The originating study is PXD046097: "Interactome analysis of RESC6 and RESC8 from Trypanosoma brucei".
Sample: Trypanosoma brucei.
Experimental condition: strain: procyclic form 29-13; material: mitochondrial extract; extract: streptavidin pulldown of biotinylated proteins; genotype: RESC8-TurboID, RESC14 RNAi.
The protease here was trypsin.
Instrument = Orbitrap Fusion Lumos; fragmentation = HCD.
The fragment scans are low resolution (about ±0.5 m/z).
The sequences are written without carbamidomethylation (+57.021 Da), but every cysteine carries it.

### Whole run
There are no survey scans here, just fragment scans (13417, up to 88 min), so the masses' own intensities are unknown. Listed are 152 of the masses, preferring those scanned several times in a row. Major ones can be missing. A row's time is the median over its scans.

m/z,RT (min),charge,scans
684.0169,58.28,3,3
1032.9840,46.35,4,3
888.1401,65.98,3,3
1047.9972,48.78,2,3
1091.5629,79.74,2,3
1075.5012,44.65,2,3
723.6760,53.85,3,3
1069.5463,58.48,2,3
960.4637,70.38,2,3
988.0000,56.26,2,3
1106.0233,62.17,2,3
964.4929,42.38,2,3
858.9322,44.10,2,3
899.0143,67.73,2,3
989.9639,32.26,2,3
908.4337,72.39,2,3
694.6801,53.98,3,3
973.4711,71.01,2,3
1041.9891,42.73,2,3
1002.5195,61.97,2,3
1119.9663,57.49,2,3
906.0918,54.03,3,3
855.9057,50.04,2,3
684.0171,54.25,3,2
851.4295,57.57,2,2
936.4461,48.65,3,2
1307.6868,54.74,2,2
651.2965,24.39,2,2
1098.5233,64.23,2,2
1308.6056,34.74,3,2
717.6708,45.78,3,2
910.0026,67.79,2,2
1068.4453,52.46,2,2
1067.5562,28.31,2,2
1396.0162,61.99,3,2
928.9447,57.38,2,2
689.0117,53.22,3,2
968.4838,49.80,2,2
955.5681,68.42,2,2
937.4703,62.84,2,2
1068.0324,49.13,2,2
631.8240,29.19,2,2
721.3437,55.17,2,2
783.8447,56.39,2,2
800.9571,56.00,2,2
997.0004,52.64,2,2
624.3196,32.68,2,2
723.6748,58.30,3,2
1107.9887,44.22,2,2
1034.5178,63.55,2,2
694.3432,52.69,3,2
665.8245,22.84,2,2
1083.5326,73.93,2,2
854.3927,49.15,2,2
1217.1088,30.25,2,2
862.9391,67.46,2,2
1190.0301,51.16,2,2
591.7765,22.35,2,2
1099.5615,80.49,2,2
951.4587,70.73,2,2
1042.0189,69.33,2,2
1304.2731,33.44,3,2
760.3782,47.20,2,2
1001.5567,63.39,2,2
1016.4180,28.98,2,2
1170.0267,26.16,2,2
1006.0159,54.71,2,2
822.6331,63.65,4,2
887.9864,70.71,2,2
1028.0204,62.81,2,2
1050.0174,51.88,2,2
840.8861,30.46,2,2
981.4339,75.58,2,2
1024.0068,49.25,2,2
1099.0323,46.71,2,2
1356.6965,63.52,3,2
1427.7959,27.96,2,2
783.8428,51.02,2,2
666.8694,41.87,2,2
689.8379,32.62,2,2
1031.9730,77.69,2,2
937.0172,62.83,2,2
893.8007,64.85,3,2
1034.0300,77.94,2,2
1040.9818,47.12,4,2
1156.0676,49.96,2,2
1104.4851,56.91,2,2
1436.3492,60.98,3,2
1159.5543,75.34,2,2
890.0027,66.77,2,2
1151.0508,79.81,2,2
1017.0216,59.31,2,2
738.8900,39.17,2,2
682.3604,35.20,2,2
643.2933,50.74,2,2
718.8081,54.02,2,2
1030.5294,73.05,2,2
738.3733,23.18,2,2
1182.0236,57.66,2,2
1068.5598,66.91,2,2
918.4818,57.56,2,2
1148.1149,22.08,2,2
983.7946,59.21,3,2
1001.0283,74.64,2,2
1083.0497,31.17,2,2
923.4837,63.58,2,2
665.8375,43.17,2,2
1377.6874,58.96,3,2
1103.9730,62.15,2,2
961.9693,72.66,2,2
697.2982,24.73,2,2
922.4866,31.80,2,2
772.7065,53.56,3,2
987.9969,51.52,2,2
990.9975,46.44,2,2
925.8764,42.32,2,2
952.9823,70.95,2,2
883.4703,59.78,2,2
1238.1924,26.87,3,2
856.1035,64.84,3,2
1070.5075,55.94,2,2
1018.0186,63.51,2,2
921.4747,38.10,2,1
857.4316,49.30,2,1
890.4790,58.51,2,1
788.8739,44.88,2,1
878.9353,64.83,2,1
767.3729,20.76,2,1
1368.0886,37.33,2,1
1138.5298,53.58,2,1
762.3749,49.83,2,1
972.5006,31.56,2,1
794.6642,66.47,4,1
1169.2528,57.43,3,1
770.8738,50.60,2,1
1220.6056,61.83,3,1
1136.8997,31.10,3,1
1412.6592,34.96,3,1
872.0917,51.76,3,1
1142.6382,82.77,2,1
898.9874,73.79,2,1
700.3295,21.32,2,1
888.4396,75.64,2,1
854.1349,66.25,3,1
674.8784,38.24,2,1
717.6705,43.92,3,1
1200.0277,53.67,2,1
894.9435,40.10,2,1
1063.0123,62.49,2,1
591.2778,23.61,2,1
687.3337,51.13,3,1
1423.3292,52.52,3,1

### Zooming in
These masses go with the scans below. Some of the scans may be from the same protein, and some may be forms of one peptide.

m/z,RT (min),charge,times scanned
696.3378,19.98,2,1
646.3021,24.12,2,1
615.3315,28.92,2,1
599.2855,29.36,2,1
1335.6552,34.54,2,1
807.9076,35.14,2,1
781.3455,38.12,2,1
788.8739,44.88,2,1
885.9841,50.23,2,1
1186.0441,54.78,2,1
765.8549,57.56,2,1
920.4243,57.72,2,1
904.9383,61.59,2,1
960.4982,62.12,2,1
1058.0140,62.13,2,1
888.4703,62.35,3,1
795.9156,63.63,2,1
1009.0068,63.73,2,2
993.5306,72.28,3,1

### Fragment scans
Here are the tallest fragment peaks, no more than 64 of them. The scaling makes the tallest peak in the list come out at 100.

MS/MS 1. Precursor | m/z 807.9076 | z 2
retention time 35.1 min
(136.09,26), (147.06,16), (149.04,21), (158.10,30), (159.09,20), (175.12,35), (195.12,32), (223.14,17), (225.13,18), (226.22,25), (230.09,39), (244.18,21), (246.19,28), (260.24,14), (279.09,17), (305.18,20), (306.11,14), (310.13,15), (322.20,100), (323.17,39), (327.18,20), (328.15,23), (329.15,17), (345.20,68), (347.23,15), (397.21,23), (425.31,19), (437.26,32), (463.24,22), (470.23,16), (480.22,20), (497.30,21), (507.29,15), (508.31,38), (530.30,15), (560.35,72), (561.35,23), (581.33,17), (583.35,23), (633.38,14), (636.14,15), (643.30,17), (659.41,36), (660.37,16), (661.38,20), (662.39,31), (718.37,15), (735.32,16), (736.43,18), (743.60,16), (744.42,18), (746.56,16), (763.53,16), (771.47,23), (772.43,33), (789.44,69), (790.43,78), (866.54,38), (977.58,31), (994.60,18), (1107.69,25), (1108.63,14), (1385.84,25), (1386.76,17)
Fragment assignments: 147.06 = y1 +K; 260.24 = y2 +L; 397.21 = y3 +H; 662.39 = y5 +HQ; 866.54 = y7 +GF; 994.60 = y8 +Q; 1107.69 = y9 +I; 636.14 = y10^2 +Y; 1385.84 = y11 +D; 230.09 = b2 +TQ; 345.20 = b3 +D; 508.31 = b4 +Y; 507.29 = y4-H2O; 977.58 = y8-NH3; 327.18 = b3-H2O; 328.15 = b3-NH3; 789.44 = b7-NH3; 480.22 = a4; 136.09 = Imm-Y; 1108.63 = y9 13C; 1386.76 = y11 13C
First choice: TQDYIQGFHQHLK
Chance of being right: 0.99
Source protein: Uncharacterized protein (Tb09.211.1900, Q38DW4)

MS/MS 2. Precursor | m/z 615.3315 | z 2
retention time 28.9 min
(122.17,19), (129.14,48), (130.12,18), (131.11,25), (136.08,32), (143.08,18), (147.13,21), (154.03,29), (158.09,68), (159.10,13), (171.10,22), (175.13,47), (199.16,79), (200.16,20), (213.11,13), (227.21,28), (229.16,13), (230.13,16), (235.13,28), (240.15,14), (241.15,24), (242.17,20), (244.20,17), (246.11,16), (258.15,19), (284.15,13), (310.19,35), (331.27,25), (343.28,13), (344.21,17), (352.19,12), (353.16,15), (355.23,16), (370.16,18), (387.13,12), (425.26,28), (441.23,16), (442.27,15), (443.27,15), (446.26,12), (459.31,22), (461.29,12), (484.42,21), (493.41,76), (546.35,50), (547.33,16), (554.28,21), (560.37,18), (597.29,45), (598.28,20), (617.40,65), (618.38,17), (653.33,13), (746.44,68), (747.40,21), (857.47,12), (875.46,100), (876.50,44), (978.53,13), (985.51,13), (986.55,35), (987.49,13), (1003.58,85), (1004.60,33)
Fragment assignments: 175.13 = y1 +R; 331.27 = y3 +GV; 459.31 = y4 +Q; 546.35 = y5 +S; 617.40 = y6 +A; 746.44 = y7 +E; 875.46 = y8 +E; 1003.58 = y9 +Q; 227.21 = b2 +LL; 355.23 = b3 +Q; 484.42 = b4 +E; 441.23 = y4-H2O; 857.47 = y8-H2O; 985.51 = y9-H2O; 986.55 = y9-NH3; 199.16 = a2; 547.33 = y5 13C; 618.38 = y6 13C; 747.40 = y7 13C; 876.50 = y8 13C; 987.49 = y9-NH3 13C; 1004.60 = y9 13C
First choice: LLQEEASQGVR
Chance of being right: 0.99
Source protein: Archaic Translocase of outer membrane 14 kDa subunit (Tb11.02.3310, Q385K8)

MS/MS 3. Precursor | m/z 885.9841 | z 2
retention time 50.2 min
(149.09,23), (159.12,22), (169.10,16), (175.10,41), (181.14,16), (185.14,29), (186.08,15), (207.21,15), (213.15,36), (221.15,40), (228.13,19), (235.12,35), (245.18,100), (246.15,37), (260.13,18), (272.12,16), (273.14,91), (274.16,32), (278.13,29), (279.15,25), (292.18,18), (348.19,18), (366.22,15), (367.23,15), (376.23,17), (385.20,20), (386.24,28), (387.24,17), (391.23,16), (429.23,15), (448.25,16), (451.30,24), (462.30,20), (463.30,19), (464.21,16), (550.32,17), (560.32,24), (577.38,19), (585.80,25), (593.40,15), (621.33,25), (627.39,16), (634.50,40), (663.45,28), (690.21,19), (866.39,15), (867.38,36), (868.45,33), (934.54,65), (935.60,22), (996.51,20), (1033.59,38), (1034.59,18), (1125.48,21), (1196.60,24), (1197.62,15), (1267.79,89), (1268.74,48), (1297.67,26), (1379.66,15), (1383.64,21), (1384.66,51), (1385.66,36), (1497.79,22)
Fragment assignments: 175.10 = y1 +R; 451.30 = y3 +IY; 663.45 = y5 +PD; 934.54 = y8 +SAL; 1033.59 = y9 +V; 585.80 = y10^2 +H; 1267.79 = y11 +P; 634.50 = y11^2; 213.15 = b2 +VL; 376.23 = b3 +Y; 185.14 = a2; 348.19 = a3; 935.60 = y8 13C; 1034.59 = y9 13C; 1268.74 = y11 13C
First choice: VLYQPHVSALPDIYR
Chance of being right: 0.99
Source protein: Prohibitin (Tb10.70.2920, Q4FKP3)

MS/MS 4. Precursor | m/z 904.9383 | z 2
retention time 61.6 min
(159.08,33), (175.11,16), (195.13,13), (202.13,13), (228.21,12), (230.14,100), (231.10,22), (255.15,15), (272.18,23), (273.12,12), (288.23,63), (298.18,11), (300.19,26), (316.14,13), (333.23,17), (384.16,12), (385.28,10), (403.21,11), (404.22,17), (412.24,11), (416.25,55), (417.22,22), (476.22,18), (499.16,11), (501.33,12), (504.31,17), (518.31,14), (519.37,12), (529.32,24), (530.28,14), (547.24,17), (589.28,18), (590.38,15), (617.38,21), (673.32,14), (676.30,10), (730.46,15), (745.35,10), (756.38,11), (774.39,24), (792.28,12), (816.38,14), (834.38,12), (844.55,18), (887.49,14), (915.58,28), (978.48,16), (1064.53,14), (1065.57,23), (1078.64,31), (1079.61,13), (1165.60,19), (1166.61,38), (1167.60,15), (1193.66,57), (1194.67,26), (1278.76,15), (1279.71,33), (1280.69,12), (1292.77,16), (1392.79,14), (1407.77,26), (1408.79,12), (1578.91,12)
Fragment assignments: 175.11 = y1 +R; 288.23 = y2 +I; 403.21 = y3 +D; 504.31 = y4 +T; 617.38 = y5 +L; 730.46 = y6 +L; 844.55 = y7 +N; 915.58 = y8 +A; 1078.64 = y9 +Y; 1193.66 = y10 +D; 1292.77 = y11 +V; 1407.77 = y12 +D; 202.13 = b3 +GGS; 273.12 = b4 +A; 255.15 = b4-H2O; 384.16 = b5-H2O; 499.16 = b6-H2O; 1079.61 = y9 13C; 1194.67 = y10 13C; 1408.79 = y12 13C
First choice: GGSAEDVDYANLLTDIR
Chance of being right: 0.99
Source protein: Kinetoplast polyadenylation/uridylation factor 2 (Tb11.01.5980, Q381Z9)

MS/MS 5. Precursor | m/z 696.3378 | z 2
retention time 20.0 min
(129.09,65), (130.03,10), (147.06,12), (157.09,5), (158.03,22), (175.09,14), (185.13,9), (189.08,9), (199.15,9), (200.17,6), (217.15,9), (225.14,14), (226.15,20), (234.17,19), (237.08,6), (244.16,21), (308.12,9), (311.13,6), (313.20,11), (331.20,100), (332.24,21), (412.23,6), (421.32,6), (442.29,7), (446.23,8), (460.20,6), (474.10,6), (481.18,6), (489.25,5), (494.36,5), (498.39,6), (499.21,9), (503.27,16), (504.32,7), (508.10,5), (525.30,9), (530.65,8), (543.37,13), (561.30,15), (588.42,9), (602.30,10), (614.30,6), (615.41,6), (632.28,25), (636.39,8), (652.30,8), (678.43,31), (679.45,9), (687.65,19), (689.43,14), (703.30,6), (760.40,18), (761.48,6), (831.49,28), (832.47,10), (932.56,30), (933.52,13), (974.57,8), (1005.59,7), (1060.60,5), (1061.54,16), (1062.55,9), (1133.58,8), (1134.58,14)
Fragment assignments: 147.06 = y1 +K; 234.17 = y2 +S; 331.20 = y3 +P; 446.23 = y4 +D; 503.27 = y5 +G; 602.30 = y6 +V; 689.43 = y7 +S; 760.40 = y8 +A; 831.49 = y9 +A; 932.56 = y10 +T; 1060.60 = y11 +K; 588.42 = y12^2 +D; 217.15 = b2 +DT; 460.20 = b4 +DK; 561.30 = b5 +T; 632.28 = b6 +A; 703.30 = b7 +A; 1061.54 = b11; 129.09 = y1-H2O; 313.20 = y3-H2O; 199.15 = b2-H2O; 442.29 = b4-H2O; 543.37 = b5-H2O; 614.30 = b6-H2O; 189.08 = a2; 687.65 = parent-H2O^2; 504.32 = y5 13C; 761.48 = y8 13C; 832.47 = y9 13C; 933.52 = y10 13C; 1062.55 = b11 13C
First choice: DTDKTAASVGDPSK
Chance of being right: 0.99
Source protein: Kinetoplast polyadenylation/uridylation factor 2 (Tb11.01.5980, Q381Z9)

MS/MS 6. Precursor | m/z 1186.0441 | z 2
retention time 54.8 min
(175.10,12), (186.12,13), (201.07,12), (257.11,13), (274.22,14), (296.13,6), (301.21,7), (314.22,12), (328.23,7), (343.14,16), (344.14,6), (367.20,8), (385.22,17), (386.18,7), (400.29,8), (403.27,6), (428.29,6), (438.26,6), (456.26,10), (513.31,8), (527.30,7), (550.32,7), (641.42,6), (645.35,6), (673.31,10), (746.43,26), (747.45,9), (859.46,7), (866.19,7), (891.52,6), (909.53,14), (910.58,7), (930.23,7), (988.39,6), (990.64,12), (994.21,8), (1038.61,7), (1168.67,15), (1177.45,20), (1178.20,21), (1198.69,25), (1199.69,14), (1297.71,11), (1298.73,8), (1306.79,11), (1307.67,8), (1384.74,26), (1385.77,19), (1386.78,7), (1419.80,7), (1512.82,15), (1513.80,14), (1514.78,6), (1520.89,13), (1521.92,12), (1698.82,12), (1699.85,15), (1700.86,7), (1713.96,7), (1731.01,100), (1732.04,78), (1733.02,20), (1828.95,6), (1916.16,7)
Fragment assignments: 175.10 = y1 +R; 274.22 = y2 +V; 403.27 = y3 +E; 550.32 = y4 +F; 746.43 = y6 +PV; 909.53 = y7 +Y; 1038.61 = y8 +E; 1198.69 = y9 +C; 1297.71 = y10 +V; 1384.74 = y11 +S; 1512.82 = y12 +Q; 1698.82 = y13 +W; 186.12 = b2 +KG; 301.21 = b3 +D; 673.31 = b6 +NEE; 859.46 = b7 +W; 257.11 = y2-NH3; 385.22 = y3-H2O; 891.52 = y7-H2O; 527.30 = b5-NH3; 645.35 = a6; 747.45 = y6 13C; 910.58 = y7 13C; 1199.69 = y9 13C; 1298.73 = y10 13C; 1385.77 = y11 13C; 1513.80 = y12 13C; 1699.85 = y13 13C
First choice: KGDNEEWQSVCEYPVFEVR
Chance of being right: 0.99
Source protein: Uncharacterized protein (Tb07.26A24.630, Q57X78)

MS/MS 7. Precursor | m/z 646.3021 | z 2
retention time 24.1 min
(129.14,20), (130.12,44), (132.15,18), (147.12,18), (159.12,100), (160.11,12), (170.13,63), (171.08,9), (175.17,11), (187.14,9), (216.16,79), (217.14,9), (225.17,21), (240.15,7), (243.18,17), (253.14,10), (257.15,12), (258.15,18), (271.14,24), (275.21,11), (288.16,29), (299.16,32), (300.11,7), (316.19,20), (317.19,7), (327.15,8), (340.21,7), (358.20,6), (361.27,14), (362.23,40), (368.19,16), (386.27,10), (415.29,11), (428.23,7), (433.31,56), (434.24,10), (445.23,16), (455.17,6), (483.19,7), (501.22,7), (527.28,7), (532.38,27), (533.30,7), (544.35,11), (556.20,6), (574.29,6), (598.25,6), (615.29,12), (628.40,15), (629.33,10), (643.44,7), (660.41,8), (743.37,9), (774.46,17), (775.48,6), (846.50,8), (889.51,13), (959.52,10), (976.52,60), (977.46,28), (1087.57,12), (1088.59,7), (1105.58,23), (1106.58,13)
Fragment assignments: 147.12 = y1 +K; 275.21 = y2 +Q; 362.23 = y3 +S; 433.31 = y4 +A; 532.38 = y5 +V; 660.41 = y6 +Q; 774.46 = y7 +N; 889.51 = y8 +D; 445.23 = y8^2; 976.52 = y9 +S; 1105.58 = y10 +E; 316.19 = b2 +WE; 129.14 = y1-H2O; 130.12 = y1-NH3; 257.15 = y2-H2O; 258.15 = y2-NH3; 415.29 = y4-H2O; 643.44 = y6-NH3; 959.52 = y9-NH3; 1087.57 = y10-H2O; 501.22 = b4-NH3; 615.29 = b5-NH3; 743.37 = b6-NH3; 288.16 = a2; 434.24 = y4 13C; 533.30 = y5 13C; 775.48 = y7 13C; 977.46 = y9 13C; 1106.58 = y10 13C
First choice: WESDNQVASQK
Chance of being right: 0.99
Source protein: Uncharacterized protein (Tb07.26A24.630, Q57X78)

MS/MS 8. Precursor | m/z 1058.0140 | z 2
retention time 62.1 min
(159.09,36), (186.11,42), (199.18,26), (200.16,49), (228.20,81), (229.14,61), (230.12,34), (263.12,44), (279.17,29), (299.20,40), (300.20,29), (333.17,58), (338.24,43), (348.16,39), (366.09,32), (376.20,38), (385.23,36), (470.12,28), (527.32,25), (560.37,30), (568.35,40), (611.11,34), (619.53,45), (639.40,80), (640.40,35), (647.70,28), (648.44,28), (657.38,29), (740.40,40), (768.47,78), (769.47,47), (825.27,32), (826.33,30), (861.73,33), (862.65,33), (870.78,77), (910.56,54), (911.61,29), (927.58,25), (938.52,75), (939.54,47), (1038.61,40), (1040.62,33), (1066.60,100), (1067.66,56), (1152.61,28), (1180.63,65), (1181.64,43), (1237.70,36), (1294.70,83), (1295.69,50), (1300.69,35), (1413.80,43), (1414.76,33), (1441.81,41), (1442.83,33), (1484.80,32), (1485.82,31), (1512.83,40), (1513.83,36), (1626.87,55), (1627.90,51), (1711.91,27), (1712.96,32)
Fragment assignments: 263.12 = y2 +DE; 376.20 = y3 +I; 568.35 = b4; 639.40 = b5 +A; 768.47 = b6 +E; 938.52 = b8 +GL; 1066.60 = b9 +Q; 1180.63 = b10 +N; 1237.70 = b11 +G; 619.53 = b11^2; 1294.70 = b12 +G; 1441.81 = b13 +F; 1512.83 = b14 +A; 1626.87 = b15 +N; 657.38 = y6-NH3; 740.40 = a6; 910.56 = a8; 1152.61 = a10; 1711.91 = a16; 640.40 = b5 13C; 769.47 = b6 13C; 939.54 = b8 13C; 1067.66 = b9 13C; 1181.64 = b10 13C; 1295.69 = b12 13C; 1442.83 = b13 13C; 1513.83 = b14 13C; 1627.90 = b15 13C
First choice: RFTYAEGLQNGGFANIIDE
Chance of being right: 0.99
Source protein: LicD/FKTN/FKRP nucleotidyltransferase domain-containing protein (Tb11.01.6180, Q381Y0)

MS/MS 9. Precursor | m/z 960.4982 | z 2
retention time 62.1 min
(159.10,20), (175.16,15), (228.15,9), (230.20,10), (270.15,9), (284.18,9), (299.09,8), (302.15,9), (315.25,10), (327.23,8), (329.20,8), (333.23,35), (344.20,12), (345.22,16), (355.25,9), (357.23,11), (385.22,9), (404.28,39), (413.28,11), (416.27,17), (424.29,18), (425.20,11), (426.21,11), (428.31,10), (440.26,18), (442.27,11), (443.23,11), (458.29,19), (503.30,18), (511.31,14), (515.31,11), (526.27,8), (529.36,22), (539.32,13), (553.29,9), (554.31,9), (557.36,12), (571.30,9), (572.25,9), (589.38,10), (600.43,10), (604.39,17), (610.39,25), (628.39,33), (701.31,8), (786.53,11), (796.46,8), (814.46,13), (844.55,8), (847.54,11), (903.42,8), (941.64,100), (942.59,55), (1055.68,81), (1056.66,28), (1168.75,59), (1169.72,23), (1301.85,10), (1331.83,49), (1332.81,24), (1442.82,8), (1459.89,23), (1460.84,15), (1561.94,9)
Fragment assignments: 175.16 = y1 +R; 345.22 = y3 +AV; 416.27 = y4 +A; 529.36 = y5 +L; 628.39 = y6 +V; 844.55 = y8 +SE; 941.64 = y9 +P; 1055.68 = y10 +N; 1168.75 = y11 +L; 1331.83 = y12 +Y; 1459.89 = y13 +Q; 159.10 = b2 +AS; 589.38 = b6; 327.23 = y3-H2O; 511.31 = y5-H2O; 610.39 = y6-H2O; 1442.82 = y13-NH3; 443.23 = b5-H2O; 571.30 = b6-H2O; 942.59 = y9 13C; 1056.66 = y10 13C; 1169.72 = y11 13C; 1332.81 = y12 13C; 1460.84 = y13 13C
First choice: ASNSTQYLNPSEVLAAVR
Chance of being right: 0.99
Source protein: Mitochondrial processing peptidase alpha subunit, putative (Tb11.02.1480, Q386B6)

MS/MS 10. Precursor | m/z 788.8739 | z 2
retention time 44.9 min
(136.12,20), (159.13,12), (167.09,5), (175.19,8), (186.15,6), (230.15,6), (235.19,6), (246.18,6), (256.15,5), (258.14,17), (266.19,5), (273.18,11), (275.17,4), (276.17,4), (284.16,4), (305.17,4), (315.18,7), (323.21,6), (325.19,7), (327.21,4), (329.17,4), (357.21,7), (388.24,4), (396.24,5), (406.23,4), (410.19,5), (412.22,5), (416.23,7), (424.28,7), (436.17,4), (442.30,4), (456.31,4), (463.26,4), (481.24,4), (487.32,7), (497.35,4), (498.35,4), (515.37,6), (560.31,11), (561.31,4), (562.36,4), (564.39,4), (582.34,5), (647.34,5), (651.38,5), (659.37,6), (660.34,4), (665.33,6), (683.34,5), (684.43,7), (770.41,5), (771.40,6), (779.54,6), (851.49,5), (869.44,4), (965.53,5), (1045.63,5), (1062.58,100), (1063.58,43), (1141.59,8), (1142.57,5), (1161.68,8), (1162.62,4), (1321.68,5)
Fragment assignments: 175.19 = y1 +R; 246.18 = y2 +A; 651.38 = y5 +QNY; 779.54 = y6 +Q; 965.53 = y7 +W; 1062.58 = y8 +P; 1161.68 = y9 +V; 1321.68 = y10 +C; 256.15 = b3 +TGP; 416.23 = b4 +C; 515.37 = b5 +V; 1045.63 = y8-NH3; 497.35 = b5-H2O; 388.24 = a4; 487.32 = a5; 770.41 = a7; 136.12 = Imm-Y; 1063.58 = y8 13C; 1162.62 = y9 13C
First choice: TGPCVPWQQNYAR
Chance of being right: 0.99
Source protein: Phytanoyl-CoA dioxygenase (Tb09.160.5320, Q38EL9)

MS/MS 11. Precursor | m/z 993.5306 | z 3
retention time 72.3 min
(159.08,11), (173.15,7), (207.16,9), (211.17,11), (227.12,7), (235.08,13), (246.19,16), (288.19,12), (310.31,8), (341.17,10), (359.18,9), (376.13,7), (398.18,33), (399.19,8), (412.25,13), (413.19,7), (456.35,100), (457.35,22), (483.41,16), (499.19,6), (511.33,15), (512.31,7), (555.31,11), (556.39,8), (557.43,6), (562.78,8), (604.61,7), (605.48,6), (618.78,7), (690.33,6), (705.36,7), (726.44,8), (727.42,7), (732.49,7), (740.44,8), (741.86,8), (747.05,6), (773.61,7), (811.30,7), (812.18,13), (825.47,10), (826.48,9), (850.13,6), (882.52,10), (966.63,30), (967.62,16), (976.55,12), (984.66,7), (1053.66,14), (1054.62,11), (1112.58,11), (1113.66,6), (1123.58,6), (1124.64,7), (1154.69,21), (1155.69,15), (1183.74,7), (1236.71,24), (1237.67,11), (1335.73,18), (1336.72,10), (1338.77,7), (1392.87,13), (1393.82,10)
Fragment assignments: 246.19 = y2 +VK; 359.18 = y3 +L; 456.35 = y4 +P; 555.31 = y5 +V; 740.44 = y7 +NA; 966.63 = y9 +PE; 1053.66 = y10 +S; 1154.69 = y11 +T; 1338.77 = y13 +AI; 235.08 = b2 +SF; 398.18 = b3 +Y; 511.33 = b4 +L; 1123.58 = b10; 1236.71 = b11 +L; 618.78 = b11^2; 1335.73 = b12 +V; 1392.87 = b13 +G; 812.18 = b15-H2O^2; 207.16 = a2; 399.19 = b3 13C; 457.35 = y4 13C; 512.31 = b4 13C; 967.62 = y9 13C; 1054.62 = y10 13C; 1155.69 = y11 13C; 1237.67 = b11 13C; 1336.72 = b12 13C; 1393.82 = b13 13C
First choice: SFYLPYHSAGLVGFTAITSPENAVPLVK
Chance of being right: 0.99
Source protein: Mitochondrial processing peptidase alpha subunit, putative (Tb11.02.1480, Q386B6)

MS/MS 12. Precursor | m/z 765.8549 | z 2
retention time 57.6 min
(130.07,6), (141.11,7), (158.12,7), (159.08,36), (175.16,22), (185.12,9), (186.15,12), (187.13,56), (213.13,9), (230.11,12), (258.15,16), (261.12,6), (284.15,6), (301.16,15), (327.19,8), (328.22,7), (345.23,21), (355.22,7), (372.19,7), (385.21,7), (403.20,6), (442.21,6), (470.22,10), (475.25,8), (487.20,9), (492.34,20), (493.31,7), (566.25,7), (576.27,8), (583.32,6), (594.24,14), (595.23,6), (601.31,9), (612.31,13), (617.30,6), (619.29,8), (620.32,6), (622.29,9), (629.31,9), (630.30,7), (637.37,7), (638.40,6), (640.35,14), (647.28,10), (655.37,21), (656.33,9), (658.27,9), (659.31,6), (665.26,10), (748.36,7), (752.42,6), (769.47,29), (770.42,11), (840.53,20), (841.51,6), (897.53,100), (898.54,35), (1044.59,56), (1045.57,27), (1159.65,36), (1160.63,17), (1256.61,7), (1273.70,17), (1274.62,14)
Fragment assignments: 175.16 = y1 +R; 345.23 = y3 +GI; 492.34 = y4 +F; 655.37 = y5 +Y; 769.47 = y6 +N; 840.53 = y7 +A; 897.53 = y8 +G; 1044.59 = y9 +F; 1159.65 = y10 +D; 1273.70 = y11 +N; 187.13 = b2 +DA; 258.15 = b3 +A; 372.19 = b4 +N; 487.20 = b5 +D; 158.12 = y1-NH3; 327.19 = y3-H2O; 475.25 = y4-NH3; 752.42 = y6-NH3; 1256.61 = y11-NH3; 355.22 = b4-NH3; 470.22 = b5-NH3; 617.30 = b6-NH3; 159.08 = a2; 230.11 = a3; 493.31 = y4 13C; 656.33 = y5 13C; 770.42 = y6 13C; 841.51 = y7 13C; 898.54 = y8 13C; 1045.57 = y9 13C; 1160.63 = y10 13C; 1274.62 = y11 13C
First choice: DAANDFGANYFGIR
Chance of being right: 0.99
Source protein: Chaperone protein DNAJ, putative (Tb11.03.0110, Q387E9)

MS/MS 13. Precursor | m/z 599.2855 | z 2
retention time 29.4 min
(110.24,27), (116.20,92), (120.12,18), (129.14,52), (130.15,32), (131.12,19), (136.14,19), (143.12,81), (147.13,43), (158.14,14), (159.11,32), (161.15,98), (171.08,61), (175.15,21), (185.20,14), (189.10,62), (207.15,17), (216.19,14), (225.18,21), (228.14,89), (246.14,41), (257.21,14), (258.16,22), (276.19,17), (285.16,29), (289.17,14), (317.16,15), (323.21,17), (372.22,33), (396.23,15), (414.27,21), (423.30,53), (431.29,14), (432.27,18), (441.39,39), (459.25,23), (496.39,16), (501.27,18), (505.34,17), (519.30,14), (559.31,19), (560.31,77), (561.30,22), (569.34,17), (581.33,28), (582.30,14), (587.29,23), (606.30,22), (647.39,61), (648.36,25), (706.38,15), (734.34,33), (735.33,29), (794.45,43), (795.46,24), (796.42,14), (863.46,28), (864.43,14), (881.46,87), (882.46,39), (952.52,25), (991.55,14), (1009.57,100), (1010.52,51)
Fragment assignments: 147.13 = y1 +K; 276.19 = y2 +E; 423.30 = y3 +F; 560.31 = y4 +H; 647.39 = y5 +S; 794.45 = y6 +F; 881.46 = y7 +S; 441.39 = y7^2; 952.52 = y8 +A; 1009.57 = y9 +G; 505.34 = y9^2; 189.10 = b2 +ST; 246.14 = b3 +G; 317.16 = b4 +A; 129.14 = y1-H2O; 258.16 = y2-H2O; 863.46 = y7-H2O; 991.55 = y9-H2O; 171.08 = b2-H2O; 228.14 = b3-H2O; 161.15 = a2; 289.17 = a4; 110.24 = Imm-H; 120.12 = Imm-F; 561.30 = y4 13C; 648.36 = y5 13C; 795.46 = y6 13C; 882.46 = y7 13C; 1010.52 = y9 13C
First choice: STGASFSHFEK
Chance of being right: 0.99
Source protein: Mitochondrial processing peptidase alpha subunit, putative (Tb11.02.1480, Q386B6)

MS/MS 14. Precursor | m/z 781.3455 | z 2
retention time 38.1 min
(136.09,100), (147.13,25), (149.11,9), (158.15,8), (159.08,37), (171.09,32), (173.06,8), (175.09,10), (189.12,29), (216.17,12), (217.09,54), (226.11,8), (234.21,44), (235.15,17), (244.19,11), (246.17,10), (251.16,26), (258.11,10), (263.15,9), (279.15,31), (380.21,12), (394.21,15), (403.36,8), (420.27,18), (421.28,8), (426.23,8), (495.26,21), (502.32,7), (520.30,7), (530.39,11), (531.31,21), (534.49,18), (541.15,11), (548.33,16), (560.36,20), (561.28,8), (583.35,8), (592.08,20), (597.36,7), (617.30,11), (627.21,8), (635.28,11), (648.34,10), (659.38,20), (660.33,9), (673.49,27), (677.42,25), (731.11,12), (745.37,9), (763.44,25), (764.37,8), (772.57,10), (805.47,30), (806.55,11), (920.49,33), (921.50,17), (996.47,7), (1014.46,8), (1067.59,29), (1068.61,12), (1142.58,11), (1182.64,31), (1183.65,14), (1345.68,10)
Fragment assignments: 147.13 = y1 +K; 234.21 = y2 +S; 420.27 = y3 +W; 548.33 = y4 +Q; 677.42 = y5 +E; 805.47 = y6 +K; 920.49 = y7 +D; 1067.59 = y8 +F; 534.49 = y8^2; 1182.64 = y9 +D; 592.08 = y9^2; 1345.68 = y10 +Y; 673.49 = y10^2; 731.11 = y11^2 +D; 217.09 = b2 +TD; 380.21 = b3 +Y; 495.26 = b4 +D; 1014.46 = b8; 1142.58 = b9 +Q; 216.17 = y2-H2O; 530.39 = y4-H2O; 531.31 = y4-NH3; 659.38 = y5-H2O; 996.47 = b8-H2O; 189.12 = a2; 772.57 = parent-H2O^2; 136.09 = Imm-Y; 159.08 = Imm-W; 806.55 = y6 13C; 921.50 = y7 13C; 1068.61 = y8 13C; 1183.65 = y9 13C
First choice: TDYDFDKEQWSK
Chance of being right: 0.99
Source protein: Uncharacterized protein (Tb07.26A24.630, Q57X78)

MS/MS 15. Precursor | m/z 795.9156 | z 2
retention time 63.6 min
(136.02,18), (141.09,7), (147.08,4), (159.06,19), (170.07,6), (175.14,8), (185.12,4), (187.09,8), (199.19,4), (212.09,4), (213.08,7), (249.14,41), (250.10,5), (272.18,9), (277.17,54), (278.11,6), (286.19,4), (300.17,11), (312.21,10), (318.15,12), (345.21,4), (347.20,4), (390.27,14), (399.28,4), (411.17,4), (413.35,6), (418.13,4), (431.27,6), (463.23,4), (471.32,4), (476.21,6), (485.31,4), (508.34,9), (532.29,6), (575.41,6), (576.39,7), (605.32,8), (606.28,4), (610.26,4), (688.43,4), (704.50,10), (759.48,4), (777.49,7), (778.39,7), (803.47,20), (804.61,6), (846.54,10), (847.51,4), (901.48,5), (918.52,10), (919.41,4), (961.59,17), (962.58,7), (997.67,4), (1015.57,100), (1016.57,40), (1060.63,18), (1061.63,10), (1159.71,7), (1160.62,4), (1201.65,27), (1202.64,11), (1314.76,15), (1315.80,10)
Fragment assignments: 175.14 = y1 +R; 347.20 = y3 +TA; 476.21 = y4 +E; 605.32 = y5 +E; 704.50 = y6 +V; 803.47 = y7 +V; 918.52 = y8 +D; 1015.57 = y9 +P; 508.34 = y9^2; 1201.65 = y10 +W; 1314.76 = y11 +I; 277.17 = b2 +YI; 390.27 = b3 +I; 576.39 = b4 +W; 901.48 = y8-NH3; 997.67 = y9-H2O; 249.14 = a2; 159.06 = Imm-W; 606.28 = y5 13C; 804.61 = y7 13C; 919.41 = y8 13C; 1016.57 = y9 13C; 1202.64 = y10 13C; 1315.80 = y11 13C
First choice: YIIWPDVVEETAR
Chance of being right: 0.99
Source protein: Uncharacterized protein (Tb09.211.0950, Q38E61)

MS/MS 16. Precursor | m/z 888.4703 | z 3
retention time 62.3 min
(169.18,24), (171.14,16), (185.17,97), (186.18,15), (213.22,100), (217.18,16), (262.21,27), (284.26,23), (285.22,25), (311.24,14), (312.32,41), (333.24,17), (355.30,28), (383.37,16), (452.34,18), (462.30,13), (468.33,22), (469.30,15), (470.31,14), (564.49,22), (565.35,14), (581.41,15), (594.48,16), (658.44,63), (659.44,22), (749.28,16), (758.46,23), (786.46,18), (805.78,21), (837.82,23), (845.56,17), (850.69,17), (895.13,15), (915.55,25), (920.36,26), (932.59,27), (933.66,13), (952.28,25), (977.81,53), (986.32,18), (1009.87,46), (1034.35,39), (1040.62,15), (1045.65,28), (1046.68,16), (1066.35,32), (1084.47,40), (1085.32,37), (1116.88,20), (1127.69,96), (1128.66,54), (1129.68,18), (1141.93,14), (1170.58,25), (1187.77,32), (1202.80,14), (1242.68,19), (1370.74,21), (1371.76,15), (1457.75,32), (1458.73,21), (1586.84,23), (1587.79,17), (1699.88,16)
Fragment assignments: 333.24 = y3 +GEK; 462.30 = y4 +E; 658.44 = y6 +PV; 786.46 = y7 +K; 915.55 = y8 +E; 1127.69 = y10 +PD; 564.49 = y10^2; 1242.68 = y11 +D; 1370.74 = y13 +GA; 1457.75 = y14 +S; 1586.84 = y15 +E; 1699.88 = y16 +L; 850.69 = y16^2; 986.32 = y19^2 +SAL; 1084.47 = y21^2 +PV; 213.22 = b2 +VI; 312.32 = b3 +V; 383.37 = b4 +A; 594.48 = b6 +NP; 185.17 = a2; 284.26 = a3; 355.30 = a4; 659.44 = y6 13C; 1128.66 = y10 13C; 1371.76 = y13 13C; 1458.73 = y14 13C; 1587.79 = y15 13C
First choice: VIVANPVSALLESGADPDEKPVEGEK
Chance of being right: 0.99
Source protein: Uncharacterized protein (Tb07.13M20.300, Q57YB5)

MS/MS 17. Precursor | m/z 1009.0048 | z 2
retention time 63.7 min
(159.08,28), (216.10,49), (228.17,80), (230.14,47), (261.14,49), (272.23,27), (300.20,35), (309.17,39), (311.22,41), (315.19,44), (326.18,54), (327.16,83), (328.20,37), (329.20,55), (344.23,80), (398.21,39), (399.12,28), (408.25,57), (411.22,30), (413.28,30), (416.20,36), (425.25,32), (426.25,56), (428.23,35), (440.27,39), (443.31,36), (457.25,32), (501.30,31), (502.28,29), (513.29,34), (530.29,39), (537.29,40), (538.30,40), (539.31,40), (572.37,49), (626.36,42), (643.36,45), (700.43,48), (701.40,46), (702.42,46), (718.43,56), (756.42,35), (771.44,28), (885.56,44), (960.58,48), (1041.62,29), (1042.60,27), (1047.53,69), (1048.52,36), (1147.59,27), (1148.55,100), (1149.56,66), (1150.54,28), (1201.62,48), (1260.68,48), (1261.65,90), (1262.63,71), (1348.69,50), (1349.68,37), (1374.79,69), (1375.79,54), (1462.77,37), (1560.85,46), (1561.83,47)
Fragment assignments: 261.14 = y3 +GGK; 408.25 = y4 +F; 537.29 = y5 +E; 700.43 = y6 +Y; 771.44 = y7 +A; 885.56 = y8 +N; 1041.62 = y10 +GV; 1201.62 = y11 +C; 1348.69 = y12 +F; 216.10 = b2 +QS; 344.23 = b3 +Q; 443.31 = b4 +V; 326.18 = b3-H2O; 327.16 = b3-NH3; 425.25 = b4-H2O; 426.25 = b4-NH3; 1462.77 = b13-H2O; 1349.68 = y12 13C
First choice: QSQVLLFCGVNAYEFGGK
Chance of being right: 0.99
Source protein: Uncharacterized protein (Tb07.13M20.300, Q57YB5)

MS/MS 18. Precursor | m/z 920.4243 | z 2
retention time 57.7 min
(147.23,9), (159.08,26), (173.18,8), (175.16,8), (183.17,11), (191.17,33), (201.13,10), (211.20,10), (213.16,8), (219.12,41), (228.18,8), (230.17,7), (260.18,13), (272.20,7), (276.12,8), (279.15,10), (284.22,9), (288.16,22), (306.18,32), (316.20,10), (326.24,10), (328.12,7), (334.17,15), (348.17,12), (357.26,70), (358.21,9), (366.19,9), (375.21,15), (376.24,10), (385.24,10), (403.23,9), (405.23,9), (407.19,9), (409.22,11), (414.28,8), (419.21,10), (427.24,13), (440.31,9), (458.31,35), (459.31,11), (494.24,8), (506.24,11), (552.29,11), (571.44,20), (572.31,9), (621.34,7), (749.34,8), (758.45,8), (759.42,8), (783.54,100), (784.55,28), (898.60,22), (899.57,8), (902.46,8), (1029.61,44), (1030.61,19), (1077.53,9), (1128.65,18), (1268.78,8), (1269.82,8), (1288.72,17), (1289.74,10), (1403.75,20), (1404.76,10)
Fragment assignments: 147.23 = y1 +K; 260.18 = y2 +I; 357.26 = y3 +P; 458.31 = y4 +T; 571.44 = y5 +I; 783.54 = y7 +PD; 898.60 = y8 +D; 1029.61 = y9 +M; 1128.65 = y10 +V; 1288.72 = y11 +C; 1403.75 = y12 +D; 219.12 = b2 +FA; 306.18 = b3 +S; 552.29 = b5 +MD; 440.31 = y4-H2O; 201.13 = b2-H2O; 288.16 = b3-H2O; 419.21 = b4-H2O; 191.17 = a2; 409.22 = a4; 358.21 = y3 13C; 459.31 = y4 13C; 572.31 = y5 13C; 784.55 = y7 13C; 899.57 = y8 13C; 1030.61 = y9 13C; 1289.74 = y11 13C; 1404.76 = y12 13C
First choice: FASMDCVMDPDITPIK
Chance of being right: 0.99
Source protein: Uncharacterized protein (Tb07.26A24.630, Q57X78)

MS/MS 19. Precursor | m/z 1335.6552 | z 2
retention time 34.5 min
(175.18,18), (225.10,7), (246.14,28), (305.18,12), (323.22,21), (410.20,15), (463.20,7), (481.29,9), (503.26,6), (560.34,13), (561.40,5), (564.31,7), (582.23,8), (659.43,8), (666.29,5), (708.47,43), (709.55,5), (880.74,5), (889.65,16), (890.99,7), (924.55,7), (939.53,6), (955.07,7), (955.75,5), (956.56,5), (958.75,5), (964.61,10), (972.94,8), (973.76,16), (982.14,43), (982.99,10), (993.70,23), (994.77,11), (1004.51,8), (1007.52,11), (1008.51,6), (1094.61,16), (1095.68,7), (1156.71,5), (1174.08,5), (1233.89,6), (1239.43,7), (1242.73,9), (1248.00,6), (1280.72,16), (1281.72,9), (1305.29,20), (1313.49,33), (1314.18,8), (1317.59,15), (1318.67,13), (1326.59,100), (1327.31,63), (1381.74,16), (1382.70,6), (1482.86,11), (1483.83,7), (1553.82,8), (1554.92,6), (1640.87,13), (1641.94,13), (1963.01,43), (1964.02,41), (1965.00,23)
Fragment assignments: nothing assigned
First choice: unidentified

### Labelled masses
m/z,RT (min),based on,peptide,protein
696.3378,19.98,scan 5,DTDKTAASVGDPSK,Kinetoplast polyadenylation/uridylation factor 2 (Q381Z9)
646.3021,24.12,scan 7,WESDNQVASQK,Tb07.26A24.630
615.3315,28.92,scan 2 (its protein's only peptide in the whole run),LLQEEASQGVR,Archaic Translocase of outer membrane 14 kDa subunit (Q385K8) (rests on one peptide)
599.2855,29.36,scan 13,STGASFSHFEK,"Mitochondrial processing peptidase alpha subunit, putative (Q386B6)"
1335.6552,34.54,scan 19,unknown,-
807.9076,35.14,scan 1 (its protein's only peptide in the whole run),TQDYIQGFHQHLK,Uncharacterized protein (Q38DW4) (rests on one peptide)
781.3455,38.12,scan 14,TDYDFDKEQWSK,Tb07.26A24.630
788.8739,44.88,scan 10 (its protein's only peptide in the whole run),TGPCVPWQQNYAR,Phytanoyl-CoA dioxygenase (Q38EL9) (rests on one peptide)
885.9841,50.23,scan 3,VLYQPHVSALPDIYR,Prohibitin (Q4FKP3)
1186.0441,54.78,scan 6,KGDNEEWQSVCEYPVFEVR,Tb07.26A24.630
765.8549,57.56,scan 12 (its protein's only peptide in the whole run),DAANDFGANYFGIR,"Chaperone protein DNAJ, putative (Q387E9) (rests on one peptide)"
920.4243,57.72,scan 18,FASMDCVMDPDITPIK,Tb07.26A24.630
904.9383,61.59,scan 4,GGSAEDVDYANLLTDIR,Kinetoplast polyadenylation/uridylation factor 2 (Q381Z9)
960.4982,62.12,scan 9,ASNSTQYLNPSEVLAAVR,"Mitochondrial processing peptidase alpha subunit, putative (Q386B6)"
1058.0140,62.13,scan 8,RFTYAEGLQNGGFANIIDE,LicD/FKTN/FKRP nucleotidyltransferase domain-containing protein (Q381Y0)
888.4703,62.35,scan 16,VIVANPVSALLESGADPDEKPVEGEK,Tb07.13M20.300
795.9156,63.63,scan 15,YIIWPDVVEETAR,Uncharacterized protein (Q38E61)
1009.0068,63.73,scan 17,QSQVLLFCGVNAYEFGGK,Tb07.13M20.300
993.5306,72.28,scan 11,SFYLPYHSAGLVGFTAITSPENAVPLVK,"Mitochondrial processing peptidase alpha subunit, putative (Q386B6)"

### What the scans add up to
- Scans 4 and 5: 2 peptides of Kinetoplast polyadenylation/uridylation factor 2 (Tb11.01.5980, Q381Z9). These scans cover residues 33-46 and 491-507 of its 643 residues.
- Scans 6, 7, 14 and 18: 4 peptides of Uncharacterized protein (Tb07.26A24.630, Q57X78). These scans cover residues 38-48, 50-61, 65-80 and 210-228 of its 275 residues.
- Scans 9, 11 and 13: 3 peptides of Mitochondrial processing peptidase alpha subunit, putative (Tb11.02.1480, Q386B6). These scans cover residues 125-135, 383-410 and 463-480 of its 518 residues.
- Scans 16 and 17: 2 peptides of Uncharacterized protein (Tb07.13M20.300, Q57YB5). These scans cover residues 583-608 and 1062-1079 of its 1165 residues.